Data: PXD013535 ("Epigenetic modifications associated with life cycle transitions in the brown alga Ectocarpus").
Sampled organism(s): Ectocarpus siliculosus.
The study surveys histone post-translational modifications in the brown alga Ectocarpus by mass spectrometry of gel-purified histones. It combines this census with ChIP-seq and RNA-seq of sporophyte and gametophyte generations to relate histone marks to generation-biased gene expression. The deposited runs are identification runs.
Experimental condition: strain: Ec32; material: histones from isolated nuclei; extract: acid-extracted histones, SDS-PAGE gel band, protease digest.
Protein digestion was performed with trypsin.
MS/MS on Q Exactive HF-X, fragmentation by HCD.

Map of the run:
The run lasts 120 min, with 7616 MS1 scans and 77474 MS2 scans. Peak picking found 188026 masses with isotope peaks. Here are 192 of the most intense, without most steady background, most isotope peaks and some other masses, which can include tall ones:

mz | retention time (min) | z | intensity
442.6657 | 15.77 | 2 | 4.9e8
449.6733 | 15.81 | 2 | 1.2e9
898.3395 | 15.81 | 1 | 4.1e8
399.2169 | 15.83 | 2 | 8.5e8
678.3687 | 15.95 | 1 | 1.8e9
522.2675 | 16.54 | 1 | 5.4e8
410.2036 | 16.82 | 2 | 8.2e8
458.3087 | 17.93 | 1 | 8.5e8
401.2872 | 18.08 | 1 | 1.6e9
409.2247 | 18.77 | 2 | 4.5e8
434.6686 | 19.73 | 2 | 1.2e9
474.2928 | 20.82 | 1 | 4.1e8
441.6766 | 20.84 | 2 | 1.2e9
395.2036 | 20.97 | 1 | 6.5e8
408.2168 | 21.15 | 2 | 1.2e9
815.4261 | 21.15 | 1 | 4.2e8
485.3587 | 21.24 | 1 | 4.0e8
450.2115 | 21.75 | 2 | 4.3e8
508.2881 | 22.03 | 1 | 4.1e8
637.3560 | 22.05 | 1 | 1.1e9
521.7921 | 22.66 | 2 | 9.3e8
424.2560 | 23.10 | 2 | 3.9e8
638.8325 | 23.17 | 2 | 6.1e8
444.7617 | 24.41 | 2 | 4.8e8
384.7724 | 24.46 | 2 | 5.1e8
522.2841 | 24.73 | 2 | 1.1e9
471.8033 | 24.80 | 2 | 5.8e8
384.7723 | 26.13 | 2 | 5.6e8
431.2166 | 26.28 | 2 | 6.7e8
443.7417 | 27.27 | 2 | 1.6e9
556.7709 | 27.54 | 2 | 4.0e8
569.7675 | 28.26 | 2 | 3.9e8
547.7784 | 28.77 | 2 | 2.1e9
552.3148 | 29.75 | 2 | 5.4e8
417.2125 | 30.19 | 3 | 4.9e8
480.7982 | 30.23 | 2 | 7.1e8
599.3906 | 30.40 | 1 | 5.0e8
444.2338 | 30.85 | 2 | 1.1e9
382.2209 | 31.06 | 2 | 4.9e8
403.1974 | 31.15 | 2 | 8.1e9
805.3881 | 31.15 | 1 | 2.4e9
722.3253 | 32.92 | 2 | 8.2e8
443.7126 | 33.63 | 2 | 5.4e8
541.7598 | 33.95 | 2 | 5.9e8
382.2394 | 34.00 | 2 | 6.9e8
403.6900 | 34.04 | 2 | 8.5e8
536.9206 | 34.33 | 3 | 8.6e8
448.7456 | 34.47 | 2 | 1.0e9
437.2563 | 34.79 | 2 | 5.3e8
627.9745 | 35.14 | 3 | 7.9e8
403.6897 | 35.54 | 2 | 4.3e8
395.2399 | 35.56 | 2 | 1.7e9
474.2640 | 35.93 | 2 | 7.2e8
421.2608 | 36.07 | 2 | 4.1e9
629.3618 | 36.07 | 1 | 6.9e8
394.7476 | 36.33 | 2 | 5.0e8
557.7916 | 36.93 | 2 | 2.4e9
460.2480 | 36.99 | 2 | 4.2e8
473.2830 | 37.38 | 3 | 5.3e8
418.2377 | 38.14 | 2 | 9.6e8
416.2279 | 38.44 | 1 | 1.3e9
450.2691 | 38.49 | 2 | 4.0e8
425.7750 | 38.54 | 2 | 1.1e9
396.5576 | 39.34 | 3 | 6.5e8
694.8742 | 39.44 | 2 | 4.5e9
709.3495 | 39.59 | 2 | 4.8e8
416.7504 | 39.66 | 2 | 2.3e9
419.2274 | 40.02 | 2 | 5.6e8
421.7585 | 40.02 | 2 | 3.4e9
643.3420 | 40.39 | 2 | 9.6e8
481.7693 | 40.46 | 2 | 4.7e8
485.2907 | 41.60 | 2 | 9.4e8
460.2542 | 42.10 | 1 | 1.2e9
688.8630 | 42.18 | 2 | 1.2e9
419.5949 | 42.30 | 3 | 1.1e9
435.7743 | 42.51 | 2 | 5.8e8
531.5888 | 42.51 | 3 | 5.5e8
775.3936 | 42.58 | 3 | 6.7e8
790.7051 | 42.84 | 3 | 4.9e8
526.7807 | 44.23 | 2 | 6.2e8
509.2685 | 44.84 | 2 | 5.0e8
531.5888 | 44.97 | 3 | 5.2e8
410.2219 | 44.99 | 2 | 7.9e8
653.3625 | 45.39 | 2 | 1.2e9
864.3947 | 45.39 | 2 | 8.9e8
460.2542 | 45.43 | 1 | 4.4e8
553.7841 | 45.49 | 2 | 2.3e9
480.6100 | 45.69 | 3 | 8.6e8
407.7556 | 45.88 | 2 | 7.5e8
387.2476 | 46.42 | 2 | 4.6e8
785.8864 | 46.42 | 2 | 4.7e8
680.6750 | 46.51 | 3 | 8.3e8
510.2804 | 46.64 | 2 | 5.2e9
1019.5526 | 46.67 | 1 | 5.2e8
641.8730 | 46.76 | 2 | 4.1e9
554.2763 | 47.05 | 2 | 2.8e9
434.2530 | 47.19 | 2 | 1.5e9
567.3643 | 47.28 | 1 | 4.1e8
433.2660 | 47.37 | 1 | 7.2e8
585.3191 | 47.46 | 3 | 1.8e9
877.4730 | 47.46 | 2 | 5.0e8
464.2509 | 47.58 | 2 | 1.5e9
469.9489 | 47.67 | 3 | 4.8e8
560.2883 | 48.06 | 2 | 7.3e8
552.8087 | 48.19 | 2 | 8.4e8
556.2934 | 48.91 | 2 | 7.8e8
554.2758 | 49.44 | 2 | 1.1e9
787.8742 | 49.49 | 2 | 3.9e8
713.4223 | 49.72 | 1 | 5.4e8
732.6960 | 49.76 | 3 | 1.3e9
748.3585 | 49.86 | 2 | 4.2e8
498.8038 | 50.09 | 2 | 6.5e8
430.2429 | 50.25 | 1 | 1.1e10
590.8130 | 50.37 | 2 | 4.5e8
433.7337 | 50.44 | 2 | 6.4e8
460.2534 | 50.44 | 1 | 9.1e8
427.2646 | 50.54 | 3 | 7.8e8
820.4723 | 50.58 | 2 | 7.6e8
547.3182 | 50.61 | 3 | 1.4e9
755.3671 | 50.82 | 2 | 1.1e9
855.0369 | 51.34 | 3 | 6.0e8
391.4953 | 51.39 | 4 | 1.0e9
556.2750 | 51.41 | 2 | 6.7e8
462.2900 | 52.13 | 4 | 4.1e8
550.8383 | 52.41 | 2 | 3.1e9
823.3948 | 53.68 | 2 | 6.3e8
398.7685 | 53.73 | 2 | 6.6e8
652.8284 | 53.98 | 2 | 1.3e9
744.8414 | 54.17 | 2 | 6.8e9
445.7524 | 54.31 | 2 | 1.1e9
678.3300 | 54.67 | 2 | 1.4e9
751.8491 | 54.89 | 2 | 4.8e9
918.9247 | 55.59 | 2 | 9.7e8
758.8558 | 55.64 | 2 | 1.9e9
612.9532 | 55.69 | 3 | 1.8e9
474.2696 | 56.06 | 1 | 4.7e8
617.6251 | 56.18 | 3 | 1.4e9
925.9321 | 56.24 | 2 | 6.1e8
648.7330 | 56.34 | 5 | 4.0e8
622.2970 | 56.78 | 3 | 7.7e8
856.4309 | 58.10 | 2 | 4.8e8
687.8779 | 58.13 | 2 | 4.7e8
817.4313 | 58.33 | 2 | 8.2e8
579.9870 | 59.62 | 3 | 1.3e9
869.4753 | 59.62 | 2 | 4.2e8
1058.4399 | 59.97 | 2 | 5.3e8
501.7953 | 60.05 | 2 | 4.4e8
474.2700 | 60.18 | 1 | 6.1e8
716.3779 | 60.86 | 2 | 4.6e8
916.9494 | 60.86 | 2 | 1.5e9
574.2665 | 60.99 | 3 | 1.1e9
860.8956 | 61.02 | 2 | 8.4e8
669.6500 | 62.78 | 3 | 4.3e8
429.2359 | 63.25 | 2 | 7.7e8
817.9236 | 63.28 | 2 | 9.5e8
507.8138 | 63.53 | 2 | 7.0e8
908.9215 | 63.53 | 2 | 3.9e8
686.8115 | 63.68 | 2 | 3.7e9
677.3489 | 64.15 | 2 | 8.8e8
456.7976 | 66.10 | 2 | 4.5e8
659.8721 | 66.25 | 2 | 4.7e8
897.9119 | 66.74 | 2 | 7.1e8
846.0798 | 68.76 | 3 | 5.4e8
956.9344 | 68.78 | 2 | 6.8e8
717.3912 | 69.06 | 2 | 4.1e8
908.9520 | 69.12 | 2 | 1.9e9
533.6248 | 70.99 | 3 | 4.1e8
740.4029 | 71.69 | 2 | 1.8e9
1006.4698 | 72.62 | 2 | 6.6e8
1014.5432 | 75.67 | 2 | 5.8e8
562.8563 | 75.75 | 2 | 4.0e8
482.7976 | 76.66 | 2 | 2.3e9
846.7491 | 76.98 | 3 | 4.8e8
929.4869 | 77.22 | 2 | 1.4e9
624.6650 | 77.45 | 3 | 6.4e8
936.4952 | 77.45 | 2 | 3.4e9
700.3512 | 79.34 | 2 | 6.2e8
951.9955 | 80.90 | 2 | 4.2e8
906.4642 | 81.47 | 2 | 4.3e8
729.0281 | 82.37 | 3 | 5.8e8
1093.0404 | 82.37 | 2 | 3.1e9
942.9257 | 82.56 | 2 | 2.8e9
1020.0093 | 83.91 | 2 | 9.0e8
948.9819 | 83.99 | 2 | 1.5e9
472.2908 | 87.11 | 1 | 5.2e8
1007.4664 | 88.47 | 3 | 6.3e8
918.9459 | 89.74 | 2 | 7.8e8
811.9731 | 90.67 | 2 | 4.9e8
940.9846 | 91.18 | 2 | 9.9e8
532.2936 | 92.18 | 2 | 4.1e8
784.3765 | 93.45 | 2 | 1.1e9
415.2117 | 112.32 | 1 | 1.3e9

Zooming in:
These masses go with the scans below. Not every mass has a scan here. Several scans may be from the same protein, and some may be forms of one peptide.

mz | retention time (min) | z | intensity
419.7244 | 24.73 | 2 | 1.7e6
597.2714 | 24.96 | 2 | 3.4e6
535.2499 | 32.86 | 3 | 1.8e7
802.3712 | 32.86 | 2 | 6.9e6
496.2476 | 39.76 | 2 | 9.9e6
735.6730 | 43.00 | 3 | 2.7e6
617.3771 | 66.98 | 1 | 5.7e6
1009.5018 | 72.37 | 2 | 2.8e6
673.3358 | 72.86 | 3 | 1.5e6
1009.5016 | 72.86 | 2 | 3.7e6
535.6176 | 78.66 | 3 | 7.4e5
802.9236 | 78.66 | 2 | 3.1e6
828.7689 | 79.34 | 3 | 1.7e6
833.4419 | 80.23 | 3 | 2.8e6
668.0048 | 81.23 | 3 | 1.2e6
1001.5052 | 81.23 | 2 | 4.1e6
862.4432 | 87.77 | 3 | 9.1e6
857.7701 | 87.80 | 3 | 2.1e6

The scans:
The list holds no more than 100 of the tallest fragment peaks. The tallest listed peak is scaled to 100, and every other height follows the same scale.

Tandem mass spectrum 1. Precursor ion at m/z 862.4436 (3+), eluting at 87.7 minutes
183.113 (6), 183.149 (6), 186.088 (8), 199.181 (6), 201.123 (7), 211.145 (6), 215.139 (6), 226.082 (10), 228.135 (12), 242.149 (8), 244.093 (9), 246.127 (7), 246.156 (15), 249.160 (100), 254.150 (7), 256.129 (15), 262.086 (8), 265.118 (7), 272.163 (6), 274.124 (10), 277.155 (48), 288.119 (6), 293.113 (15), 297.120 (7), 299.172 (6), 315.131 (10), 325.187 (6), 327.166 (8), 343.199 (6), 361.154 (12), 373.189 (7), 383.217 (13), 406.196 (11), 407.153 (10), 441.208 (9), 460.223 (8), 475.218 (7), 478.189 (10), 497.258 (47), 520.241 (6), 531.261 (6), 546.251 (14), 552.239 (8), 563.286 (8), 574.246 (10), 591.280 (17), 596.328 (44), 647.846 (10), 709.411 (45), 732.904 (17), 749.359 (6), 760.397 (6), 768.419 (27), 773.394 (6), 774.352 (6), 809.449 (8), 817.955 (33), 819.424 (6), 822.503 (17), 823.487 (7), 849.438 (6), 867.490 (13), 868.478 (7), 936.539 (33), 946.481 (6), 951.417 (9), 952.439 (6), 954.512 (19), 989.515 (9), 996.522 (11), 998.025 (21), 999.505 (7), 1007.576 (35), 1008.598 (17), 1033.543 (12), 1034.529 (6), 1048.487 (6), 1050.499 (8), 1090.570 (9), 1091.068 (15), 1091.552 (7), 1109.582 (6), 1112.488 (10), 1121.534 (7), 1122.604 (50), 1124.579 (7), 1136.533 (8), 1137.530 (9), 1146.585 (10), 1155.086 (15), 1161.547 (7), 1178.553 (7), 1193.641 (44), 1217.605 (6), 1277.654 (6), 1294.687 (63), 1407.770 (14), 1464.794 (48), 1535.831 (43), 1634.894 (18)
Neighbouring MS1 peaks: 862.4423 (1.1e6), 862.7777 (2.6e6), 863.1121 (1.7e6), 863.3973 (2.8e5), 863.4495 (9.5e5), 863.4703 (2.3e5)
Explained peaks: 186.09 internal NA, 215.14 internal LT, 226.08 internal EN-H2O, 228.14 internal NL, 242.15 internal AGL, 244.09 internal EN, 246.13 internal C(+71.04)V-CO, 246.16 y2, 249.16 a2, 254.15 internal GLT-H2O, 262.09 internal SC(+71.04), 265.12 internal YE-CO, 272.16 internal GLT, 274.12 internal C(+71.04)V, 277.16 b2, 288.12 internal TAD, 293.11 internal YE, 297.12 internal ENA-H2O, 299.17 internal ANL, 315.13 internal ENA, 343.20 internal AGLT, 361.15 internal SC(+71.04)V, 373.19 internal C(+71.04)VV, 383.22 y3, 406.20 b3, 460.22 internal SC(+71.04)VV, 497.26 y4, 520.24 b4, 563.29 a5, 574.25 b5-NH3, 591.28 b5, 596.33 y5, 647.85 y12^2, 709.41 y6, 732.90 y14^2, 768.42 y15^2, 809.45 y16-NH3^2, 817.96 y16^2, 822.50 y7, 867.49 y17^2, 936.54 y8, 951.42 b8, 954.51 y18^2, 989.52 y19-NH3^2, 998.03 y19^2, 1007.58 y9, 1033.54 y20^2, 1050.50 b9, 1090.57 y21^2, 1091.07 y21^2 13C, 1121.53 b10, 1122.60 y10, 1146.59 y22-NH3^2, 1155.09 y22^2, 1178.55 b11, 1193.64 y11, 1277.65 y12-NH3, 1294.69 y12, 1407.77 y13, 1464.79 y14, 1535.83 y15, 1634.89 y16
Proposed peptide: LYENASC(+71.04)VVAGLTADANLLVNHAR
Est. probability: 0.75
Protein: Proteasome subunit alpha type (Esi_0056_0116, D8LQ20), if the peptide is right

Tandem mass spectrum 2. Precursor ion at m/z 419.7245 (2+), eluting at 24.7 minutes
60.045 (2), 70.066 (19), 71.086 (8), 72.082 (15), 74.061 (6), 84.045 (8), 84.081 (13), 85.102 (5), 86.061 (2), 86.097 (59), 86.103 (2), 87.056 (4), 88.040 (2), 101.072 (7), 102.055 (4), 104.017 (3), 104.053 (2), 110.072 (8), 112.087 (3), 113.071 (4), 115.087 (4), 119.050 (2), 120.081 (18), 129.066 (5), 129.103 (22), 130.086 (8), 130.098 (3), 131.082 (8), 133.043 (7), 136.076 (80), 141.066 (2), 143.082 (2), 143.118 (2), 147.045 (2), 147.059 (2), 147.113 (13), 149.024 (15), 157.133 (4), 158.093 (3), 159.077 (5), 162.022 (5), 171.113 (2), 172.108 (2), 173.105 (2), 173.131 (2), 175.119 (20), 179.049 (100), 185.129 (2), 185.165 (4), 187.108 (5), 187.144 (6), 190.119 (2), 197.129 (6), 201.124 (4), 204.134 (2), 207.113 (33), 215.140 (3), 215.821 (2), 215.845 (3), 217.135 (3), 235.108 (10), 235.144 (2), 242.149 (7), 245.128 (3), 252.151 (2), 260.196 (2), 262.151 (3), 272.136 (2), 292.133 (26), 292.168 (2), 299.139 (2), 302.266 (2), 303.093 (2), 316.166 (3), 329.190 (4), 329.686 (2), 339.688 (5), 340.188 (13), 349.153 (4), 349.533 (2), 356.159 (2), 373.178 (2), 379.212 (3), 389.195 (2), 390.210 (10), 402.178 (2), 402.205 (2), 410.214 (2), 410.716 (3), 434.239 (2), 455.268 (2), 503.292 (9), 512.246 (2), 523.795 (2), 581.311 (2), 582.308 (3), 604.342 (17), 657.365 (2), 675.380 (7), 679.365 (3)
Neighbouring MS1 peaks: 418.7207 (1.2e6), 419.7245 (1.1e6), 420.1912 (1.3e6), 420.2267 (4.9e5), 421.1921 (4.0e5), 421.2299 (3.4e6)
Explained peaks: 60.05 imm(S), 74.06 imm(T), 84.05 imm(Q-NH3), 86.10 imm(L/I), 101.07 imm(Q), 112.09 imm(R-NH3), 136.08 imm(Y), 158.09 y1-NH3, 175.12 y1, 207.11 a2, 235.11 b2, 245.13 y2-NH3, 252.15 y4^2, 262.15 y2, 329.19 y6-H2O^2, 390.21 y3, 410.72 precursor-H2O^2, 503.29 y4, 604.34 y5, 657.37 y6-H2O, 675.38 y6
Proposed peptide: YATLQSR
Est. probability: 0.99
Protein: Soluble NSF Attachment Protein (SNAP) Receptor (SNARE) (SNR3, D8LJ17)

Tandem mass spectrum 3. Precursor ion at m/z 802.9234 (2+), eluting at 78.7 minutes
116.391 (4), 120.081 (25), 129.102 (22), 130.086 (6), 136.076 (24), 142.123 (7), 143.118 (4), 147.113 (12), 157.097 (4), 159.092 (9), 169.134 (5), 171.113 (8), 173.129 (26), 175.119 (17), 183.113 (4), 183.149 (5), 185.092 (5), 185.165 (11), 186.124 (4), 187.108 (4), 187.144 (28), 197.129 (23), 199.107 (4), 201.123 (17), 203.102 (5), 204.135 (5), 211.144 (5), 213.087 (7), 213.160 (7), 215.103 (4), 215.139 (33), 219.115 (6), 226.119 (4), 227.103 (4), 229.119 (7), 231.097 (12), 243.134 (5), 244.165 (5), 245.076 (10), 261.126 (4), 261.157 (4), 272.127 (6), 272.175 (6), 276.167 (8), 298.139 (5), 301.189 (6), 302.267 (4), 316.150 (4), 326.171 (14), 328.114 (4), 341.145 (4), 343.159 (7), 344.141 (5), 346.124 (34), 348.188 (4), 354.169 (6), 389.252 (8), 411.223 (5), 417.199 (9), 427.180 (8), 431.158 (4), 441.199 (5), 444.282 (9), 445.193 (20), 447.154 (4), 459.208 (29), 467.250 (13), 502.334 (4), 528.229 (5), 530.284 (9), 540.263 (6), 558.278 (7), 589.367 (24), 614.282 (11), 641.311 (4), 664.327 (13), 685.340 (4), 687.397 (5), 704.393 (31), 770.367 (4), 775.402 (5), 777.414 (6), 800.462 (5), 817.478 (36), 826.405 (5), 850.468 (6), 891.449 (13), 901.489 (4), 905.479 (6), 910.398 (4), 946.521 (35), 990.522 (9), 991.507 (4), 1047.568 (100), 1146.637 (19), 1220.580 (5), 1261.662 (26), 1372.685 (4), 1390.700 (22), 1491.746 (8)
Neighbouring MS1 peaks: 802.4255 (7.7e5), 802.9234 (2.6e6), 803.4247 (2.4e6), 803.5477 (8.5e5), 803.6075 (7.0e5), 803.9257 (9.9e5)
Explained peaks: 173.13 internal VT-CO, 175.12 y1, 183.11 internal VT-H2O, 187.11 internal DV-CO, 187.14 a2, 197.13 b2-H2O, 201.12 internal VT, 203.10 internal TE-CO, 213.09 internal TE-H2O, 215.10 internal DV, 215.14 b2, 229.12 internal ID, 231.10 internal TE, 243.13 internal EI, 245.08 internal ED, 276.17 y2, 298.14 internal DVT-H2O, 316.15 internal DVT, 326.17 b3-H2O, 328.11 internal TED-H2O, 346.12 internal TED, 389.25 y3, 441.20 b4-H2O, 445.19 internal TEDV, 459.21 b4, 502.33 y4, 530.28 a5, 540.26 b5-H2O, 558.28 b5, 589.37 y5, 641.31 b6-H2O, 704.39 y6, 817.48 y7, 946.52 y8, 1047.57 y9, 1146.64 y10, 1261.66 y11, 1372.69 y12-H2O, 1390.70 y12, 1491.75 y13
Proposed peptide: ITEDVTEIDSLLTR
Est. probability: 0.99
Protein: Soluble NSF Attachment Protein (SNAP) Receptor (SNARE) (SNR3, D8LJ17)

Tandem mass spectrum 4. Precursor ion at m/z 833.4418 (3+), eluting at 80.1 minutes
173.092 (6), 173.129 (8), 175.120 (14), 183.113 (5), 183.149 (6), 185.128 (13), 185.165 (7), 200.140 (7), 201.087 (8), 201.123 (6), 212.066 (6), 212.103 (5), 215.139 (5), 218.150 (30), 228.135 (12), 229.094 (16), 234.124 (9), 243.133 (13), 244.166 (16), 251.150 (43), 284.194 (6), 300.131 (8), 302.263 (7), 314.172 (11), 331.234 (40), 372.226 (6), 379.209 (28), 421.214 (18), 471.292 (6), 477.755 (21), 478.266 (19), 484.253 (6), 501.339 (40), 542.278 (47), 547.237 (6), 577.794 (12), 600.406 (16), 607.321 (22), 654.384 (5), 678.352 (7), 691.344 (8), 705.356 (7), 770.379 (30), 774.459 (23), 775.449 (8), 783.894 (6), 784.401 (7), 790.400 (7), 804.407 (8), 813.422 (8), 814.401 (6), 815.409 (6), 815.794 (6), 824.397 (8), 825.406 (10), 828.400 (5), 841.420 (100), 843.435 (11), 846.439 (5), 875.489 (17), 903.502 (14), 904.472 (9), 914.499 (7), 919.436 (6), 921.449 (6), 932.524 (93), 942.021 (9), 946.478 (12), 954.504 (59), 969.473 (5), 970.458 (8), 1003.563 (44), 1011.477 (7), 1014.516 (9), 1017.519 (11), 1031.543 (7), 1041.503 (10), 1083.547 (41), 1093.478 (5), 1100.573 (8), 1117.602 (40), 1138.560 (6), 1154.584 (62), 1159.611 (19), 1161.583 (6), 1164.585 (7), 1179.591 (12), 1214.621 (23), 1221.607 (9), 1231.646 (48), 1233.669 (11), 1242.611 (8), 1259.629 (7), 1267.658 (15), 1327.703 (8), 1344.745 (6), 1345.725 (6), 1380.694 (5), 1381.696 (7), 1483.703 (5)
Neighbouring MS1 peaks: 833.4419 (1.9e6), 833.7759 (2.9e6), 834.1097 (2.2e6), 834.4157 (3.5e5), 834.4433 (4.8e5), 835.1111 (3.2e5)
Explained peaks: 173.09 internal EA-CO, 185.13 internal AI, 200.14 y2-H2O, 201.09 internal EA, 201.12 y2-NH3, 215.14 internal IE-CO, 218.15 y2, 228.14 internal QV, 229.09 internal NN, 243.13 internal IE, 251.15 b2, 284.19 internal GIL, 300.13 internal NNA, 314.17 internal AIE, 331.23 y3, 379.21 b3, 421.21 b7^2, 477.76 b8^2, 501.34 y5, 542.28 b9^2, 577.79 b10^2, 600.41 y6, 607.32 b5, 770.38 b6, 774.46 y7, 783.89 b14^2, 784.40 b14^2 13C, 813.42 a7, 824.40 b7-NH3, 841.42 b7, 932.52 y9, 954.50 b8, 1003.56 y10, 1083.55 b9, 1100.57 y11-NH3, 1117.60 y11, 1154.58 b10, 1214.62 y12-NH3, 1231.65 y12, 1267.66 b11, 1327.70 y13-NH3
Proposed peptide: LHQVEYAIEAINNAGTC(+71.04)VGILAK
Est. probability: 0.90
Protein: Proteasome subunit alpha type (Esi_0056_0116, D8LQ20)

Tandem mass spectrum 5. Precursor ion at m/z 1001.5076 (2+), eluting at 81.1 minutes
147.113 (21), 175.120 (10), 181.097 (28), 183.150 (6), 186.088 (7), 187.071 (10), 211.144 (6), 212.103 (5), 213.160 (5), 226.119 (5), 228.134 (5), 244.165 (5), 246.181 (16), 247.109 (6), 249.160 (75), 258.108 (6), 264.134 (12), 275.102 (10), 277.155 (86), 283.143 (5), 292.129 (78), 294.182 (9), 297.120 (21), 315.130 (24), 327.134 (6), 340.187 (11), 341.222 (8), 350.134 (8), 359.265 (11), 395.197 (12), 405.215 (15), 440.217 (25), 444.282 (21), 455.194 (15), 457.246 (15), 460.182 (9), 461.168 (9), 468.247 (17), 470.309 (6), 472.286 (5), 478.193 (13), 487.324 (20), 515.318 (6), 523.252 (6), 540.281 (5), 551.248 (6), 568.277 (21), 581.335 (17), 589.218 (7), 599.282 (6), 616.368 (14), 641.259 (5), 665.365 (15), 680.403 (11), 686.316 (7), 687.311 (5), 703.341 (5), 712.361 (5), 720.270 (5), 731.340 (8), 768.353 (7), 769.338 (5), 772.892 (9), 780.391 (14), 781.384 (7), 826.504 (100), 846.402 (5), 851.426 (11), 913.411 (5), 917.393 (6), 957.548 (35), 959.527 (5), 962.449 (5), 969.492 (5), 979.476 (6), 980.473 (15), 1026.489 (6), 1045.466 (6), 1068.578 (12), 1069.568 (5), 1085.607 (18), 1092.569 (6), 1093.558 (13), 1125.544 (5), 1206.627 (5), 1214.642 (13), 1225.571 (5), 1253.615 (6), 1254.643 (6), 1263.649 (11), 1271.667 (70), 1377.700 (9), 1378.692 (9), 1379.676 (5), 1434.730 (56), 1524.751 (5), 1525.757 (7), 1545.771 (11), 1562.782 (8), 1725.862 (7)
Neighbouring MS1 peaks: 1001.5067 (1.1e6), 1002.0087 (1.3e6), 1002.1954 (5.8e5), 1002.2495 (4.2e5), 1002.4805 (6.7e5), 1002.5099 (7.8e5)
Explained peaks: 147.11 y1, 183.15 internal PL-CO, 187.07 internal GE, 211.14 internal PL, 213.16 internal LV, 246.18 y2, 249.16 a2, 258.11 internal EQ, 264.13 internal YQ-CO, 277.16 b2, 292.13 internal YQ, 297.12 internal GEQ-H2O, 315.13 internal GEQ, 340.19 internal PLE, 350.13 internal YGE, 359.27 y3, 405.22 internal LYQ, 440.22 b3, 455.19 internal YQY, 468.25 internal PLEQ, 478.19 internal QYGE, 487.32 y4, 540.28 a4, 551.25 b4-NH3, 568.28 b4, 616.37 y5, 680.40 internal PLEQLV, 703.34 a5, 731.34 b5, 772.89 y13-H2O^2, 826.50 y7, 957.55 y8, 1045.47 b8, 1068.58 y9-NH3, 1085.61 y9, 1214.64 y10, 1254.64 y11-NH3, 1271.67 y11, 1434.73 y12, 1545.77 y13-NH3, 1562.78 y13, 1725.86 y14
Proposed peptide: YLYQYGEQMPLEQLVK
Est. probability: 0.99
Protein: Proteasome subunit alpha type (Esi_0056_0116, D8LQ20)

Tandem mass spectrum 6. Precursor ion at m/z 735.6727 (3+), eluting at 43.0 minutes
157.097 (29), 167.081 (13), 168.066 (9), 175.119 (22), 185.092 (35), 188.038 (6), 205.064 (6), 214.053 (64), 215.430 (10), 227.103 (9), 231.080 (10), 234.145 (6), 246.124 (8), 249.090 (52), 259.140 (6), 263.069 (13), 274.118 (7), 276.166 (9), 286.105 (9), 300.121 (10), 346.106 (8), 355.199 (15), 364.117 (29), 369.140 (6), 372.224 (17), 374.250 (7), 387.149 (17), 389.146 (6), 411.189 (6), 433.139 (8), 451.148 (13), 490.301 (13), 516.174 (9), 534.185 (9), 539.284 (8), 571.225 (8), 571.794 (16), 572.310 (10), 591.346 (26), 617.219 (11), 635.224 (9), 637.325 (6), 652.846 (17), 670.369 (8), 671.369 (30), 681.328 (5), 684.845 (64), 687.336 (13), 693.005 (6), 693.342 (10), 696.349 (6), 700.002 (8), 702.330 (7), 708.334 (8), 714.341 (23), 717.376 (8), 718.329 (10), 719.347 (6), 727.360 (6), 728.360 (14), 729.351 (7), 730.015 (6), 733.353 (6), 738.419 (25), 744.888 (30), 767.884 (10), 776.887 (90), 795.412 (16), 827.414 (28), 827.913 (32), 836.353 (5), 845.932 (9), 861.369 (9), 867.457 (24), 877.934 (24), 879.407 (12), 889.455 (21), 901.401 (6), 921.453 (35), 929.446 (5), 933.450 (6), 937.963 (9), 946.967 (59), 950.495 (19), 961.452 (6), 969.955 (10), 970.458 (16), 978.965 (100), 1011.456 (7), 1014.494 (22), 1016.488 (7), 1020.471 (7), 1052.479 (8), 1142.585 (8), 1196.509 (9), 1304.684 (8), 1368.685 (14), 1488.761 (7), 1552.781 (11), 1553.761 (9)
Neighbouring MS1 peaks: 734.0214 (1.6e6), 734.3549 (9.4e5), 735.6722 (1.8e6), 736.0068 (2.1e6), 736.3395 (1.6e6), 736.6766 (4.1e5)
Explained peaks: 175.12 y1, 185.09 b2-CH4SO, 227.10 internal PE, 231.08 b2-H2O, 249.09 b2, 259.14 y2-NH3, 263.07 internal M(+15.99)D, 276.17 y2, 300.12 b3-CH4SO, 346.11 b3-H2O, 355.20 internal PEK, 364.12 b3, 372.22 y3-NH3, 387.15 b4-CH4SO, 411.19 internal PSPE, 433.14 b4-H2O, 451.15 b4, 490.30 y4, 534.19 b5-H2O, 539.28 internal PSPEK, 571.79 y9^2, 591.35 y5, 652.85 y11-CH4SO^2, 684.85 y11^2, 714.34 precursor-CH4SO^3, 719.35 y12-H2O^2, 728.36 y12^2, 738.42 y6, 744.89 y13-CH4SO^2, 767.88 y13-H2O^2, 776.89 y13^2, 795.41 y14-CH4SO^2, 827.41 y14^2, 827.91 y14^2 13C, 845.93 y15-CH4SO^2, 867.46 y7, 877.93 y15^2, 889.46 y16-CH4SO^2, 921.45 y16^2, 946.97 y17-CH4SO^2, 950.50 y8-CH4SO, 969.96 y17-H2O^2, 970.46 y17-NH3^2, 978.97 y17^2, 1014.49 y8, 1052.48 y18^2, 1142.59 y9, 1304.68 y11-CH4SO, 1368.69 y11, 1488.76 y13-CH4SO, 1552.78 y13
Proposed peptide: TM(+15.99)DSTTPSPEKM(+15.99)EFTTITR
Est. probability: 0.99
Protein: Proteasome subunit alpha type (Esi_0056_0116, D8LQ20)

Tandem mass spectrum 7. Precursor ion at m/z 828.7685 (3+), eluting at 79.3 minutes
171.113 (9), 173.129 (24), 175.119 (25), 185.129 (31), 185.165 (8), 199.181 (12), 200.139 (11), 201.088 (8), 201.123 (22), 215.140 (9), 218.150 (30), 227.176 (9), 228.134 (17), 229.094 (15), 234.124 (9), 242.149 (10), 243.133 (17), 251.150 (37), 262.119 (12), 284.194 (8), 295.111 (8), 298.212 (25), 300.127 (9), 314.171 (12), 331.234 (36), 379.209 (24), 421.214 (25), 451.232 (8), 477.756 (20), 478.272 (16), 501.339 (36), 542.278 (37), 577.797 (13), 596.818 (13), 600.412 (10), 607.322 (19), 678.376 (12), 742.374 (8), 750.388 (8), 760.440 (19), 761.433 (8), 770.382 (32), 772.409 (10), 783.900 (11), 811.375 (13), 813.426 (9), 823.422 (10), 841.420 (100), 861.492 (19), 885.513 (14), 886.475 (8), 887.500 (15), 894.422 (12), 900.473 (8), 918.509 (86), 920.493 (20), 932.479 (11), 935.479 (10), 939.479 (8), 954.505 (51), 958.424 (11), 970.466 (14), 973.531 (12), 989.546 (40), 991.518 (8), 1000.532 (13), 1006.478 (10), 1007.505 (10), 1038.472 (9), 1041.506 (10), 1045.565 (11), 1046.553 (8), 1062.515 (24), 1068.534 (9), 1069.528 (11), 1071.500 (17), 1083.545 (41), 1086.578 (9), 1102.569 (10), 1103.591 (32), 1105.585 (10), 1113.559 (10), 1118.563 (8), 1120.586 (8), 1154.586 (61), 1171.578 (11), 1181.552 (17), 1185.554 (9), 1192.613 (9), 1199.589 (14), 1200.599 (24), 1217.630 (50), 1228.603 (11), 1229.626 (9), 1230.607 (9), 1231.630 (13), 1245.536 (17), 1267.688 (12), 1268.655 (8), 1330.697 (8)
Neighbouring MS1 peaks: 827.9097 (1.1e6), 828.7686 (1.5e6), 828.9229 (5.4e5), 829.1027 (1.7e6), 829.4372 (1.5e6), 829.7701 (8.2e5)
Against scan 4, this peptide measures about 14.02 Da lighter. Recurring here: scan 4's b9^2, b10, b10^2, b14^2, y2, y3, y5 and y6. Moved by the same mass: scan 4's y7 to 760.44, y9 to 918.51, y10 to 989.55, y11 to 1103.59, y12 to 1217.63.
Explained peaks: 171.11 internal GI, 185.13 internal AI, 199.18 internal IL-CO, 200.14 y2-H2O, 201.09 internal EA, 201.12 y2-NH3, 215.14 internal IE-CO, 218.15 y2, 227.18 internal IL, 228.13 internal QV, 229.09 internal NN, 243.13 internal IE, 251.15 b2, 298.21 internal ILA, 314.17 internal AIE, 331.23 y3, 379.21 b3, 421.21 b7^2, 477.76 b8^2, 501.34 y5, 542.28 b9^2, 577.80 b10^2, 600.41 y6, 607.32 b5, 760.44 y7, 770.38 b6, 783.90 b14^2, 813.43 a7, 841.42 b7, 861.49 y8, 918.51 y9, 954.51 b8, 989.55 y10, 1068.53 b20-H2O^2, 1083.55 b9, 1103.59 y11, 1154.59 b10, 1200.60 y12-NH3, 1217.63 y12
Proposed peptide: LHQVEYAIEAINNAGTC(+57.02)VGILAK
Est. probability: 0.99
Protein: Proteasome subunit alpha type (Esi_0056_0116, D8LQ20)

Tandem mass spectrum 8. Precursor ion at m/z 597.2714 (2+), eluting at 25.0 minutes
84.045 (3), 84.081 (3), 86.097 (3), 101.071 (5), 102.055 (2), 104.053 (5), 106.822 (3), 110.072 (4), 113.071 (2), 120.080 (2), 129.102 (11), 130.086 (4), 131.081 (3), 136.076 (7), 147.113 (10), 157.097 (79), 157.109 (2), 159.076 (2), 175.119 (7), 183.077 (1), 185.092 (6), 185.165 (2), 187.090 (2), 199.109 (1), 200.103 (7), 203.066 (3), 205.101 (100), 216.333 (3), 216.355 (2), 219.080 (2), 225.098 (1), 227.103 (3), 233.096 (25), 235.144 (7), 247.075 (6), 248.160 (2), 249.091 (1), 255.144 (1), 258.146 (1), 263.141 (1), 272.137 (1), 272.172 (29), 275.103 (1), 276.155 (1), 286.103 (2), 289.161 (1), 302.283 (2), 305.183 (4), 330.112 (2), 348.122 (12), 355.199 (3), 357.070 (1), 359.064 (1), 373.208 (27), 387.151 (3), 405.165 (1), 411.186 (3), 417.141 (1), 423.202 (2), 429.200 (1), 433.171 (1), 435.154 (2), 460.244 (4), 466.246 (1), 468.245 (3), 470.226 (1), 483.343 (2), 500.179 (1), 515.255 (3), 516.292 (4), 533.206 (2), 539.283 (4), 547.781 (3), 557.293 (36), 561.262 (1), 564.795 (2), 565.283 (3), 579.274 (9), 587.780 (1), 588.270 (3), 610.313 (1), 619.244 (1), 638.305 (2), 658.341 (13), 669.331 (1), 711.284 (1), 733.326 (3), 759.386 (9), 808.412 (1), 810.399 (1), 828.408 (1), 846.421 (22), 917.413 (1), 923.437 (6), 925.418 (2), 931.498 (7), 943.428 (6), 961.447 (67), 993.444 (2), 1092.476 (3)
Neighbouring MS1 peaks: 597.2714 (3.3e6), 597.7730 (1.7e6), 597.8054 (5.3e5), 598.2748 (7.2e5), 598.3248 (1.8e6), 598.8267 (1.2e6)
Explained peaks: 84.05 imm(E-H2O), 84.08 imm(K-NH3), 102.06 imm(E), 104.05 imm(M), 129.10 y1-H2O, 130.09 y1-NH3, 147.11 y1, 157.10 internal PS-CO, 185.09 internal PS, 199.11 internal TP, 203.07 internal DS, 205.10 a2, 219.08 internal MD-CO, 227.10 internal PE, 233.10 b2, 247.08 internal MD, 258.15 y2-H2O, 276.16 y2, 330.11 b3-H2O, 348.12 b3, 355.20 y3-H2O, 373.21 y3, 405.17 internal DSTT, 411.19 internal PSPE, 417.14 b4-H2O, 435.15 b4, 460.24 y4, 539.28 y5-H2O, 557.29 y5, 588.27 precursor-H2O^2, 619.24 b6-H2O, 658.34 y6, 759.39 y7, 828.41 y8-H2O, 846.42 y8, 943.43 y9-H2O, 961.45 y9
Proposed peptide: TMDSTTPSPEK
Est. probability: 0.99
Protein: Proteasome subunit alpha type (Esi_0056_0116, D8LQ20)

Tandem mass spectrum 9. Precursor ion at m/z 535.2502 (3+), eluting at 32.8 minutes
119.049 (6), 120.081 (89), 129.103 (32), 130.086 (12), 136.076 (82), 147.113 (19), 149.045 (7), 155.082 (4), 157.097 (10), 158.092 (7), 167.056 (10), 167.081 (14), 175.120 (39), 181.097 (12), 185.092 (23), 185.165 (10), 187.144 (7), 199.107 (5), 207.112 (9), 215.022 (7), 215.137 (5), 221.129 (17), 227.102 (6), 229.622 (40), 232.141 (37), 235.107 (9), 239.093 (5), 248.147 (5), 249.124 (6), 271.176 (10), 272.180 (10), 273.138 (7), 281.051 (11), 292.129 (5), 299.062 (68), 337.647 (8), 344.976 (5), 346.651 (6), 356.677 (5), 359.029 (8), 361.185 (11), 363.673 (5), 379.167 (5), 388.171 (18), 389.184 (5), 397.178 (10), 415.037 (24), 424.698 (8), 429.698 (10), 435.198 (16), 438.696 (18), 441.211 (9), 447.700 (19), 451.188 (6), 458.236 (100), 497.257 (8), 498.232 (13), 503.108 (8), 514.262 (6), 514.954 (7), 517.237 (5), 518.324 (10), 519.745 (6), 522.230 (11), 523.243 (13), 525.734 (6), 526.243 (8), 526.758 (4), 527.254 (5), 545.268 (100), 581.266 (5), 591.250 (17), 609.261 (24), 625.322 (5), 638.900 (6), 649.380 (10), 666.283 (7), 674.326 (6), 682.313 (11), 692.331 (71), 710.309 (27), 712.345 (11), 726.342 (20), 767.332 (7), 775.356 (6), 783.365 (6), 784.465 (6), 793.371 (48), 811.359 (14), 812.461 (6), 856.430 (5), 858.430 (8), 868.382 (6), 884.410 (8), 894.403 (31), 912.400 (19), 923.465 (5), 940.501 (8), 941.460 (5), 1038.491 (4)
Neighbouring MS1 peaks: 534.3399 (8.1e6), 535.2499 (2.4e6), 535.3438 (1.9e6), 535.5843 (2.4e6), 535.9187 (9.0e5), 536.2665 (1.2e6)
Explained peaks: 120.08 imm(F), 136.08 imm(Y), 157.10 internal SP-CO, 158.09 y1-NH3, 167.08 internal SP-H2O, 175.12 y1, 181.10 y3^2, 185.09 internal SP, 199.11 internal PE-CO, 207.11 internal FS-CO, 221.13 internal TF-CO, 227.10 internal PE, 229.62 y4^2, 232.14 y2, 235.11 internal FS, 249.12 internal TF, 273.14 y5^2, 346.65 b6-H2O^2, 361.19 y3, 397.18 b7-H2O^2, 435.20 b3, 441.21 y4-NH3, 447.70 b8-H2O^2, 458.24 y4, 522.23 b4, 527.25 y5-H2O, 545.27 y5, 581.27 a5, 591.25 b5-H2O, 609.26 b5, 674.33 y6-H2O, 682.31 a6, 692.33 y6, 710.31 b6, 783.37 a7, 811.36 b7, 884.41 a8, 894.40 b8-H2O, 912.40 b8
Proposed peptide: RYDSSTTTFSPEGR
Est. probability: 0.99
Protein: Proteasome subunit alpha type (Esi_0056_0116, D8LQ20)

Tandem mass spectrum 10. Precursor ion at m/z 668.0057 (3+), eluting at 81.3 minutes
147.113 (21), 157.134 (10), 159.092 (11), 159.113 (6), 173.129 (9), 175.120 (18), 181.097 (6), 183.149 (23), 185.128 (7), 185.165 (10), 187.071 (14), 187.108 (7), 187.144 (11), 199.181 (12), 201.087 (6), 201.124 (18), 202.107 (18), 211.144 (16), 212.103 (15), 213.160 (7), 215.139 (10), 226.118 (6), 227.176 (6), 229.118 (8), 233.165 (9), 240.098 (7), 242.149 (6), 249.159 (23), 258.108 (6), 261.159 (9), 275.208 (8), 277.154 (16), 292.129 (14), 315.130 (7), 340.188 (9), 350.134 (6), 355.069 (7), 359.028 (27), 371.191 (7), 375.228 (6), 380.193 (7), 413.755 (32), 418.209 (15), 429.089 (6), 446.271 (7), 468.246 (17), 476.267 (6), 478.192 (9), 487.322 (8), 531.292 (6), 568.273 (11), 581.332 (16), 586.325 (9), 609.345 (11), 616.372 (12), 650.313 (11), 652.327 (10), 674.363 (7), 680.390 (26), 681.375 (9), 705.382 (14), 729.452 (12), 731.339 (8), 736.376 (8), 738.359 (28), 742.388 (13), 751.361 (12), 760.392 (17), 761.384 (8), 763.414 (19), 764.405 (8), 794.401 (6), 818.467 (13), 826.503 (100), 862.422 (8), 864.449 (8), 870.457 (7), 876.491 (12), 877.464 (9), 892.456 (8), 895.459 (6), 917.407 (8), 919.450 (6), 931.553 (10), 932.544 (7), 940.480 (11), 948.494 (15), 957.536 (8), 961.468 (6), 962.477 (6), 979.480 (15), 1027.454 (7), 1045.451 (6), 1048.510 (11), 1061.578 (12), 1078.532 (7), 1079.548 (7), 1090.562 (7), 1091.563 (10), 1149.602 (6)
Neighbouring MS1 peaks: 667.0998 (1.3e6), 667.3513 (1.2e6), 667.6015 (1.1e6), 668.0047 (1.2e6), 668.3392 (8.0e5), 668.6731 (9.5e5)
The same neutral mass as scan 5, in a different charge state and at about the same time. Recurring here: that scan's b4, b5, b8, y1, y4, y5, y7 and y8.
Explained peaks: 147.11 y1, 249.16 a2, 277.15 b2, 315.13 internal GEQ, 340.19 internal PLE, 350.13 internal YGE, 371.19 internal LEQ, 413.76 y7^2, 468.25 internal PLEQ, 478.19 internal QYGE, 487.32 y4, 568.27 b4, 581.33 internal PLEQL, 616.37 y5, 729.45 y6, 731.34 b5, 826.50 y7, 917.41 b7, 957.54 y8, 1027.45 b8-H2O, 1045.45 b8
Proposed peptide: YLYQYGEQMPLEQLVK
Est. probability: 0.99
Protein: Proteasome subunit alpha type (Esi_0056_0116, D8LQ20)

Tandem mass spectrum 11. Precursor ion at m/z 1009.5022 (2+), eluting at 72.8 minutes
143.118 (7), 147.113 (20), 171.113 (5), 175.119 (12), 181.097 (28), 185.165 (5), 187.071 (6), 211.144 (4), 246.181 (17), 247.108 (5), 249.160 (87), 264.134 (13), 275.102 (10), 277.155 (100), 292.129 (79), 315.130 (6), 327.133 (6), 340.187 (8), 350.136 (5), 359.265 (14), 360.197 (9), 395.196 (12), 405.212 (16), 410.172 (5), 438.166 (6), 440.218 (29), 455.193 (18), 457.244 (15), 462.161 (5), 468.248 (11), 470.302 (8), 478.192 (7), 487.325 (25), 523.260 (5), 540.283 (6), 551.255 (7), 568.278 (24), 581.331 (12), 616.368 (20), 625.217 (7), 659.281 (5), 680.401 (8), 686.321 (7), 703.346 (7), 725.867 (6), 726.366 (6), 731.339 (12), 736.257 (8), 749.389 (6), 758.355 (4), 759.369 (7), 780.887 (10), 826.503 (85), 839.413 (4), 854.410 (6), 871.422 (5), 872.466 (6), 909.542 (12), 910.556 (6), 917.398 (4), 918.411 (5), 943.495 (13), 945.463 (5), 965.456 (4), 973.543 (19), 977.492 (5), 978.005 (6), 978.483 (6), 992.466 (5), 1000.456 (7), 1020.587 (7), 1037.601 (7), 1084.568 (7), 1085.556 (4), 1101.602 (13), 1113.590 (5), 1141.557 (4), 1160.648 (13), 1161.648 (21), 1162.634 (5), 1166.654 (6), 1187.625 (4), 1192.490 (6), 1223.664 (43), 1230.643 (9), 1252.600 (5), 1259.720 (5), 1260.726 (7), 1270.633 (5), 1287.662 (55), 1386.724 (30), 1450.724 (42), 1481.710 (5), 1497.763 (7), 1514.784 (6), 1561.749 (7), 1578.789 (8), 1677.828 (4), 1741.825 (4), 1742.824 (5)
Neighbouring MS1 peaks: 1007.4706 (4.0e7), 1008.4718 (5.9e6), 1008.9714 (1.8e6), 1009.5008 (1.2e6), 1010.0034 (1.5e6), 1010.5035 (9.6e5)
Against scan 5, the neutral mass is about 15.99 Da heavier. The peaks in common include scan 5's b4, b5, y1, y2, y3, y4, y5 and y7. Shifted by that mass: that scan's y8 to 973.54, y9 to 1101.60, y10 to 1230.64, y11 to 1287.66, y12 to 1450.72.
Explained peaks: 147.11 y1, 187.07 internal GE, 211.14 internal PL, 246.18 y2, 249.16 a2, 264.13 internal YQ-CO, 277.16 b2, 292.13 internal YQ, 315.13 internal GEQ, 340.19 internal PLE, 350.14 internal YGE, 359.27 y3, 405.21 internal LYQ, 440.22 b3, 455.19 internal YQY, 468.25 internal PLEQ, 470.30 y4-NH3, 478.19 internal QYGE, 487.33 y4, 540.28 a4, 551.26 b4-NH3, 568.28 b4, 581.33 internal PLEQL, 616.37 y5, 680.40 internal PLEQLV, 703.35 a5, 725.87 y12^2, 726.37 y12^2 13C, 731.34 b5, 780.89 y13-H2O^2, 826.50 y7, 871.42 y14^2, 909.54 y8-CH4SO, 917.40 b7, 973.54 y8, 1037.60 y9-CH4SO, 1084.57 y9-NH3, 1101.60 y9, 1192.49 b9, 1223.66 y11-CH4SO, 1230.64 y10, 1270.63 y11-NH3, 1287.66 y11, 1386.72 y12-CH4SO, 1450.72 y12, 1514.78 y13-CH4SO, 1561.75 y13-NH3, 1578.79 y13
Proposed peptide: YLYQYGEQM(+15.99)PLEQLVK
Est. probability: 0.99
Protein: Proteasome subunit alpha type (Esi_0056_0116, D8LQ20)

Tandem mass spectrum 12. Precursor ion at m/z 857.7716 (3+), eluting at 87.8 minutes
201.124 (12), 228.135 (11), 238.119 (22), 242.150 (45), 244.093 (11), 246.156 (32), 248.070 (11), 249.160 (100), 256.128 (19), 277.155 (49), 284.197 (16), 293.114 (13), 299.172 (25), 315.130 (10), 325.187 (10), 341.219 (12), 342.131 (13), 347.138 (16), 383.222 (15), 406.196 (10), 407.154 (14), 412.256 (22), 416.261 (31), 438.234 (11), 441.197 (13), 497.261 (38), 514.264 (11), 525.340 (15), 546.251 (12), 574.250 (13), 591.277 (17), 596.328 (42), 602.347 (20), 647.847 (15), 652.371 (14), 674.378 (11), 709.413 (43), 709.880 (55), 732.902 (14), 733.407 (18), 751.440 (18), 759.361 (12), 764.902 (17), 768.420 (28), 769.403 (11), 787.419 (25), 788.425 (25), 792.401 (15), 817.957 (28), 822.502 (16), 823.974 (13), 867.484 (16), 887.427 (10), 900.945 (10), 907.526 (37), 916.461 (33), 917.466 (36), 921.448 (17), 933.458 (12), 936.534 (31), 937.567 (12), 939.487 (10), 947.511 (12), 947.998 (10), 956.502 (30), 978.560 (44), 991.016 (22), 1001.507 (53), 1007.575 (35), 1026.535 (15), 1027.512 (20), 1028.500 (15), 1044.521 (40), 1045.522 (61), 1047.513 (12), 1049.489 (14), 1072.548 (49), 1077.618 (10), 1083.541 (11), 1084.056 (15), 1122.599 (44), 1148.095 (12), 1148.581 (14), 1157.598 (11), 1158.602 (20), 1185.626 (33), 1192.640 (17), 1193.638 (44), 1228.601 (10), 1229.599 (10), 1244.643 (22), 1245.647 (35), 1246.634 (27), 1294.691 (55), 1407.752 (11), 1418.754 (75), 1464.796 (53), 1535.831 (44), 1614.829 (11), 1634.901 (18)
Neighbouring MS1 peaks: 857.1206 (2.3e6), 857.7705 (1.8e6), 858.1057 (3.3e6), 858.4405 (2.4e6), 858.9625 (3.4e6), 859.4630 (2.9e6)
Explained peaks: 228.14 internal VAG, 242.15 internal AGL, 246.16 y2, 249.16 a2, 277.16 b2, 299.17 internal ANL, 315.13 internal ENA, 341.22 internal NLL, 347.14 internal SC(+57.02)V, 383.22 y3, 406.20 b3, 407.15 internal YEN, 497.26 y4, 574.25 b5-NH3, 591.28 b5, 596.33 y5, 647.85 y12^2, 709.41 y6, 732.90 y14^2, 733.41 y14^2 13C, 768.42 y15^2, 817.96 y16^2, 822.50 y7, 867.48 y17^2, 936.53 y8, 947.51 y18^2, 991.02 y19^2, 1007.58 y9, 1026.54 y20^2, 1083.54 y21^2, 1122.60 y10, 1148.10 y22^2, 1193.64 y11, 1229.60 y23^2, 1294.69 y12, 1407.75 y13, 1464.80 y14, 1535.83 y15, 1634.90 y16
Proposed peptide: LYENASC(+57.02)VVAGLTADANLLVNHAR
Est. probability: 0.99
Protein: Proteasome subunit alpha type (Esi_0056_0116, D8LQ20)
Likely also present: AVLQITSDGAPSALSIQENAWGLAR, charge 3, m/z 856.79; its peaks: 284.20 b3, 412.26 b4, 416.26 y4, 525.34 b5, 787.42 y7, 916.46 y8, 956.50 b10, 1044.52 y9, 1244.64 y11

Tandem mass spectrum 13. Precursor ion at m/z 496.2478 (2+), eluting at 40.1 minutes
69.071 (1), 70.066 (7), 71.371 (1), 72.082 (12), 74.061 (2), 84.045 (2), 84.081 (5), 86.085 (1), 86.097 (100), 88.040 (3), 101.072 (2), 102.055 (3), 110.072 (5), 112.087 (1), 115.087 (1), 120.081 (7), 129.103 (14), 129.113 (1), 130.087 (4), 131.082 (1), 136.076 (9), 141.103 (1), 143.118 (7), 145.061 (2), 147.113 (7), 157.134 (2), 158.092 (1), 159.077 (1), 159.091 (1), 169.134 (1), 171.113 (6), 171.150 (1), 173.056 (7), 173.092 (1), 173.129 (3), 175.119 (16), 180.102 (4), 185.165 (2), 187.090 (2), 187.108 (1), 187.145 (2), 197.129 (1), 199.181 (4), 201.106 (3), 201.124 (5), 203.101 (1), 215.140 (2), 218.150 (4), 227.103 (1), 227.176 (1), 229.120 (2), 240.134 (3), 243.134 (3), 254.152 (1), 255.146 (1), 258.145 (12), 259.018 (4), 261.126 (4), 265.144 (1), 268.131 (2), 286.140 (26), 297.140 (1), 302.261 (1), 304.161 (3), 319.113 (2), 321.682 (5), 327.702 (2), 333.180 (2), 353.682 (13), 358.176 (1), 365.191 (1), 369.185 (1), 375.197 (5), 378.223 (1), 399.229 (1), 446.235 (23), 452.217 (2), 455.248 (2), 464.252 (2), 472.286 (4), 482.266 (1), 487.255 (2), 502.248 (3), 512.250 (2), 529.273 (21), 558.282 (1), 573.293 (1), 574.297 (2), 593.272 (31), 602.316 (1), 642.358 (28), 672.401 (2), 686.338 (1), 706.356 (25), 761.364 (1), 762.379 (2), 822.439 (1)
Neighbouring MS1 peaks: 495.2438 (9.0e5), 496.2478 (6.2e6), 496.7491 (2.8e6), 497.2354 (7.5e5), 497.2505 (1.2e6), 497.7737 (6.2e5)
Explained peaks: 84.05 imm(E-H2O), 86.10 imm(L/I), 88.04 a1, 102.06 imm(E), 112.09 imm(R-NH3), 129.11 imm(R), 143.12 internal GI-CO, 145.06 a2, 158.09 y1-NH3, 171.11 internal GI, 173.06 b2, 175.12 y1, 199.18 internal II-CO, 227.18 internal II, 258.15 a3, 261.13 internal IM(+15.99), 268.13 b3-H2O, 286.14 b3, 297.14 y5^2, 304.16 y2, 321.68 y6-CH4SO^2, 353.68 y6^2, 358.18 y3-NH3, 375.20 y3, 399.23 b4, 446.24 y4, 464.25 precursor-CH4SO^2, 529.27 y5-CH4SO, 593.27 y5, 642.36 y6-CH4SO, 706.36 y6
Proposed peptide: DGIIM(+15.99)AAER
Est. probability: 0.95
Protein: Proteasome subunit alpha type (Esi_0056_0116, D8LQ20)

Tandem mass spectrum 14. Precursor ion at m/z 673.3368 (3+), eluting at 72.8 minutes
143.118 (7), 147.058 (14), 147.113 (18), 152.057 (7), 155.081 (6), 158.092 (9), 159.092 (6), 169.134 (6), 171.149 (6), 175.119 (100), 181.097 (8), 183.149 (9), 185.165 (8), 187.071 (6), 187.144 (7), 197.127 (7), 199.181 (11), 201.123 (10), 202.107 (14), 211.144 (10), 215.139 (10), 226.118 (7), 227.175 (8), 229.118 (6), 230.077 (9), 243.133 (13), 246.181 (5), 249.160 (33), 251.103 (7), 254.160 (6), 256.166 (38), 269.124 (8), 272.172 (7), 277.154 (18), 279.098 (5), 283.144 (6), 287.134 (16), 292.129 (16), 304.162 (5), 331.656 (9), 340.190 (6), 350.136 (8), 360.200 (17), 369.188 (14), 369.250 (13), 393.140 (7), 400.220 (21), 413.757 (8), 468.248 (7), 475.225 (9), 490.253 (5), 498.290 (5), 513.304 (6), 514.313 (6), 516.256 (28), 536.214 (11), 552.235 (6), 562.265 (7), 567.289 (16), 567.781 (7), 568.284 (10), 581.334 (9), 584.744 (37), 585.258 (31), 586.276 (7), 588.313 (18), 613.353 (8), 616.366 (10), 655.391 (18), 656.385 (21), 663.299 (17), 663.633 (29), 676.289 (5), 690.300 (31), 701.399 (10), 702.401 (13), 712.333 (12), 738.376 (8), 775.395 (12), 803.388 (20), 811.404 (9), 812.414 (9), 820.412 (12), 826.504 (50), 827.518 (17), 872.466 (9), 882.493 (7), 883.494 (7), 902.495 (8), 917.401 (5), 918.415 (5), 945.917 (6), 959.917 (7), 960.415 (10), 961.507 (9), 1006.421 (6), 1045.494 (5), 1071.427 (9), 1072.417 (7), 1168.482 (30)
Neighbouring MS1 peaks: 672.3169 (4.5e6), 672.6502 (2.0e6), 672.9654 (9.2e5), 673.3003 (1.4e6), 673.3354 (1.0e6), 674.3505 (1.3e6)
The same neutral mass as scan 11, at another charge and at about the same time. Shared peaks include scan 11's b2, b4, b7, y1, y2, y5 and y7.
Explained peaks: 147.11 y1, 246.18 y2, 249.16 a2, 277.15 b2, 413.76 y7^2, 568.28 b4, 616.37 y5, 826.50 y7, 917.40 b7
Proposed peptide: YLYQYGEQM(+15.99)PLEQLVK
Est. probability: 0.90
Protein: Proteasome subunit alpha type (Esi_0056_0116, D8LQ20)

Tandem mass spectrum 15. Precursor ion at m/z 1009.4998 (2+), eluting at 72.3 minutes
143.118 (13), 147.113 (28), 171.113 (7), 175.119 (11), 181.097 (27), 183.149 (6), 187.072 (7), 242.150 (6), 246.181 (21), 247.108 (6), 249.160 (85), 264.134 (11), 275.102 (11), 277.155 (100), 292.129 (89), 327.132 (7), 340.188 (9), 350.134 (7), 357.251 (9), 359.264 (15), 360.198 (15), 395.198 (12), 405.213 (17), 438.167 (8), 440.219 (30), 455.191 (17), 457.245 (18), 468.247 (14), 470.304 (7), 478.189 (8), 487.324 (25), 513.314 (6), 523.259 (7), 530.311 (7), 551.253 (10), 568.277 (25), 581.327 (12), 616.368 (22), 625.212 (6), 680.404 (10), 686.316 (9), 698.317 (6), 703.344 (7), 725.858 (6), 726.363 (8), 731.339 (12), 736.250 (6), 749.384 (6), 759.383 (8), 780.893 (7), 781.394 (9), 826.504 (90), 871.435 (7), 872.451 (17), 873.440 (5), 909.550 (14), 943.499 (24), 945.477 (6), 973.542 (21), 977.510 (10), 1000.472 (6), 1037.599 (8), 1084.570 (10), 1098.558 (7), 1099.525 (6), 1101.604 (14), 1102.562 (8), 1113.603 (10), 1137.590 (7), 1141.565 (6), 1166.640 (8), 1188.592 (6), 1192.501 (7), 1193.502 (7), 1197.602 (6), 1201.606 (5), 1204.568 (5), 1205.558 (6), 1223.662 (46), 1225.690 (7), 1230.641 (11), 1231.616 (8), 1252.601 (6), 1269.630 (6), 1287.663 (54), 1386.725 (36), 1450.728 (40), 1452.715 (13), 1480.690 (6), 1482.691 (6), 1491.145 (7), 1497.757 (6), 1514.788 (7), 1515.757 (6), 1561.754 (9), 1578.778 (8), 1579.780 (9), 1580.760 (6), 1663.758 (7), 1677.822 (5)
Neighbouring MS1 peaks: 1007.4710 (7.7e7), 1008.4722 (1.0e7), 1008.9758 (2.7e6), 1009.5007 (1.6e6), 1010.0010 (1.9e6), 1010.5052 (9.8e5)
The same neutral mass as scan 14, at another charge. Recurring here: that scan's b2, b4, y1, y2, y5 and y7.
Explained peaks: 147.11 y1, 187.07 internal GE, 242.15 internal QL, 246.18 y2, 249.16 a2, 264.13 internal YQ-CO, 277.16 b2, 292.13 internal YQ, 340.19 internal PLE, 350.13 internal YGE, 359.26 y3, 405.21 internal LYQ, 440.22 b3, 455.19 internal YQY, 468.25 internal PLEQ, 487.32 y4, 551.25 b4-NH3, 568.28 b4, 581.33 internal PLEQL, 616.37 y5, 703.34 a5, 731.34 b5, 780.89 y13-H2O^2, 781.39 y13-H2O^2 13C, 826.50 y7, 871.44 y14^2, 973.54 y8, 1037.60 y9-CH4SO, 1084.57 y9-NH3, 1101.60 y9, 1166.64 y10-CH4SO, 1192.50 b9, 1193.50 b9 13C, 1223.66 y11-CH4SO, 1230.64 y10, 1287.66 y11, 1386.73 y12-CH4SO, 1450.73 y12, 1514.79 y13-CH4SO, 1561.75 y13-NH3, 1578.78 y13, 1579.78 y13 13C
Proposed peptide: YLYQYGEQM(+15.99)PLEQLVK
Est. probability: 0.99
Protein: Proteasome subunit alpha type (Esi_0056_0116, D8LQ20)

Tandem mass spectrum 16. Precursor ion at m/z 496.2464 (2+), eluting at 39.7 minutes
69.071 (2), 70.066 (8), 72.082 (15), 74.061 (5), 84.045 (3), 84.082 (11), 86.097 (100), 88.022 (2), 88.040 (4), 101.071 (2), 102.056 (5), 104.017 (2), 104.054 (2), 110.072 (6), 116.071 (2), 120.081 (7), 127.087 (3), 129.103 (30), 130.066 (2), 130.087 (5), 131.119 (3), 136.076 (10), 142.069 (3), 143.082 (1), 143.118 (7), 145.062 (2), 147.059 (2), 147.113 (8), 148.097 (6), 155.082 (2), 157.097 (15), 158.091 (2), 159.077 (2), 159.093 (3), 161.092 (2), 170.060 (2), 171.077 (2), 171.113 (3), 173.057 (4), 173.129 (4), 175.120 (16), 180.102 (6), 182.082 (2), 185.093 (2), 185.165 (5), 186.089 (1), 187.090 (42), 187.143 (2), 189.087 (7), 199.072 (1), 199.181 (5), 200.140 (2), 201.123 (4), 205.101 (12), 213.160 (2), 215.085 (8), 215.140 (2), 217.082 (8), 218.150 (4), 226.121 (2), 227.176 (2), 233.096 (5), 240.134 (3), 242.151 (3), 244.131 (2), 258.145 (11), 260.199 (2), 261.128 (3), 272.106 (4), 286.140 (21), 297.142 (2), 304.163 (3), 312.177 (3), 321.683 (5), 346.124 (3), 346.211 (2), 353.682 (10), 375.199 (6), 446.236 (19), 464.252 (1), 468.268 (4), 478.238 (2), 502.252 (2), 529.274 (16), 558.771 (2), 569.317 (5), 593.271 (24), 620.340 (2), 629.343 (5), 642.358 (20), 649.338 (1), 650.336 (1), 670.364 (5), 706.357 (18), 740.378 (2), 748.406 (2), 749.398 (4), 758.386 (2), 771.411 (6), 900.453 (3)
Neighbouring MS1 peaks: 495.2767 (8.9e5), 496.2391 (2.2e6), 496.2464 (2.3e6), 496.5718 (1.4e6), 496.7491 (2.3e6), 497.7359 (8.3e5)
Same precursor as scan 13 and at about the same time. Recurring here: scan 13's y1, y2, y3, y4, y5, y5^2, y6 and y6^2.
Explained peaks: 84.05 imm(E-H2O), 86.10 imm(L/I), 88.04 a1, 102.06 imm(E), 104.05 imm(M), 145.06 a2, 158.09 y1-NH3, 173.06 b2, 175.12 y1, 258.15 a3, 286.14 b3, 297.14 y5^2, 304.16 y2, 321.68 y6-CH4SO^2, 353.68 y6^2, 375.20 y3, 446.24 y4, 464.25 precursor-CH4SO^2, 529.27 y5-CH4SO, 593.27 y5, 642.36 y6-CH4SO, 706.36 y6
Proposed peptide: DGIIM(+15.99)AAER
Est. probability: 0.95
Protein: Proteasome subunit alpha type (Esi_0056_0116, D8LQ20)

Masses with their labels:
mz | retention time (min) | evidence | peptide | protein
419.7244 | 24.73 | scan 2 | YATLQSR | SNR3
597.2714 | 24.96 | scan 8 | TMDSTTPSPEK | Proteasome subunit alpha type (D8LQ20)
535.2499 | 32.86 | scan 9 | RYDSSTTTFSPEGR | Proteasome subunit alpha type (D8LQ20)
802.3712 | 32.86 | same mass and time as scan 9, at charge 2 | RYDSSTTTFSPEGR | Proteasome subunit alpha type (D8LQ20)
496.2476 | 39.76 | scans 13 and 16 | DGIIM(+15.99)AAER | Proteasome subunit alpha type (D8LQ20)
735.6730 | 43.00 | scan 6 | TM(+15.99)DSTTPSPEKM(+15.99)EFTTITR | Proteasome subunit alpha type (D8LQ20)
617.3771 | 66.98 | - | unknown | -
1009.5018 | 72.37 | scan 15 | YLYQYGEQM(+15.99)PLEQLVK | Proteasome subunit alpha type (D8LQ20)
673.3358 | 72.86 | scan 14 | YLYQYGEQM(+15.99)PLEQLVK | Proteasome subunit alpha type (D8LQ20)
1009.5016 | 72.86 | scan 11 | YLYQYGEQM(+15.99)PLEQLVK | Proteasome subunit alpha type (D8LQ20)
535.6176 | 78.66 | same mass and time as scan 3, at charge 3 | ITEDVTEIDSLLTR | SNR3
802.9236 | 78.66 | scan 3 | ITEDVTEIDSLLTR | SNR3
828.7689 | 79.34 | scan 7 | LHQVEYAIEAINNAGTC(+57.02)VGILAK | Proteasome subunit alpha type (D8LQ20)
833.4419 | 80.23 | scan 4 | LHQVEYAIEAINNAGTC(+71.04)VGILAK | Proteasome subunit alpha type (D8LQ20)
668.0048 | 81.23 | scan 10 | YLYQYGEQMPLEQLVK | Proteasome subunit alpha type (D8LQ20)
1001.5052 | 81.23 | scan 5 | YLYQYGEQMPLEQLVK | Proteasome subunit alpha type (D8LQ20)
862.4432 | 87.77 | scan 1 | LYENASC(+71.04)VVAGLTADANLLVNHAR (uncertain) | Proteasome subunit alpha type (D8LQ20), if the peptide is right
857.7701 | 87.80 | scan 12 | LYENASC(+57.02)VVAGLTADANLLVNHAR | Proteasome subunit alpha type (D8LQ20)

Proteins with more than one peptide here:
- Scans 2 and 3: 2 peptides of Soluble NSF Attachment Protein (SNAP) Receptor (SNARE) (SNR3, D8LJ17). These scans cover residues 83-89 and 170-183 of its 241 residues.
- Scans 4, 5, 6, 7, 8, 9, 10, 11, 12, 13, 14, 15 and 16: 7 peptides of Proteasome subunit alpha type (Esi_0056_0116, D8LQ20). These scans cover residues 4-49, 68-91, 97-112 and 199-217 of its 249 residues. Scan 1 may belong here too.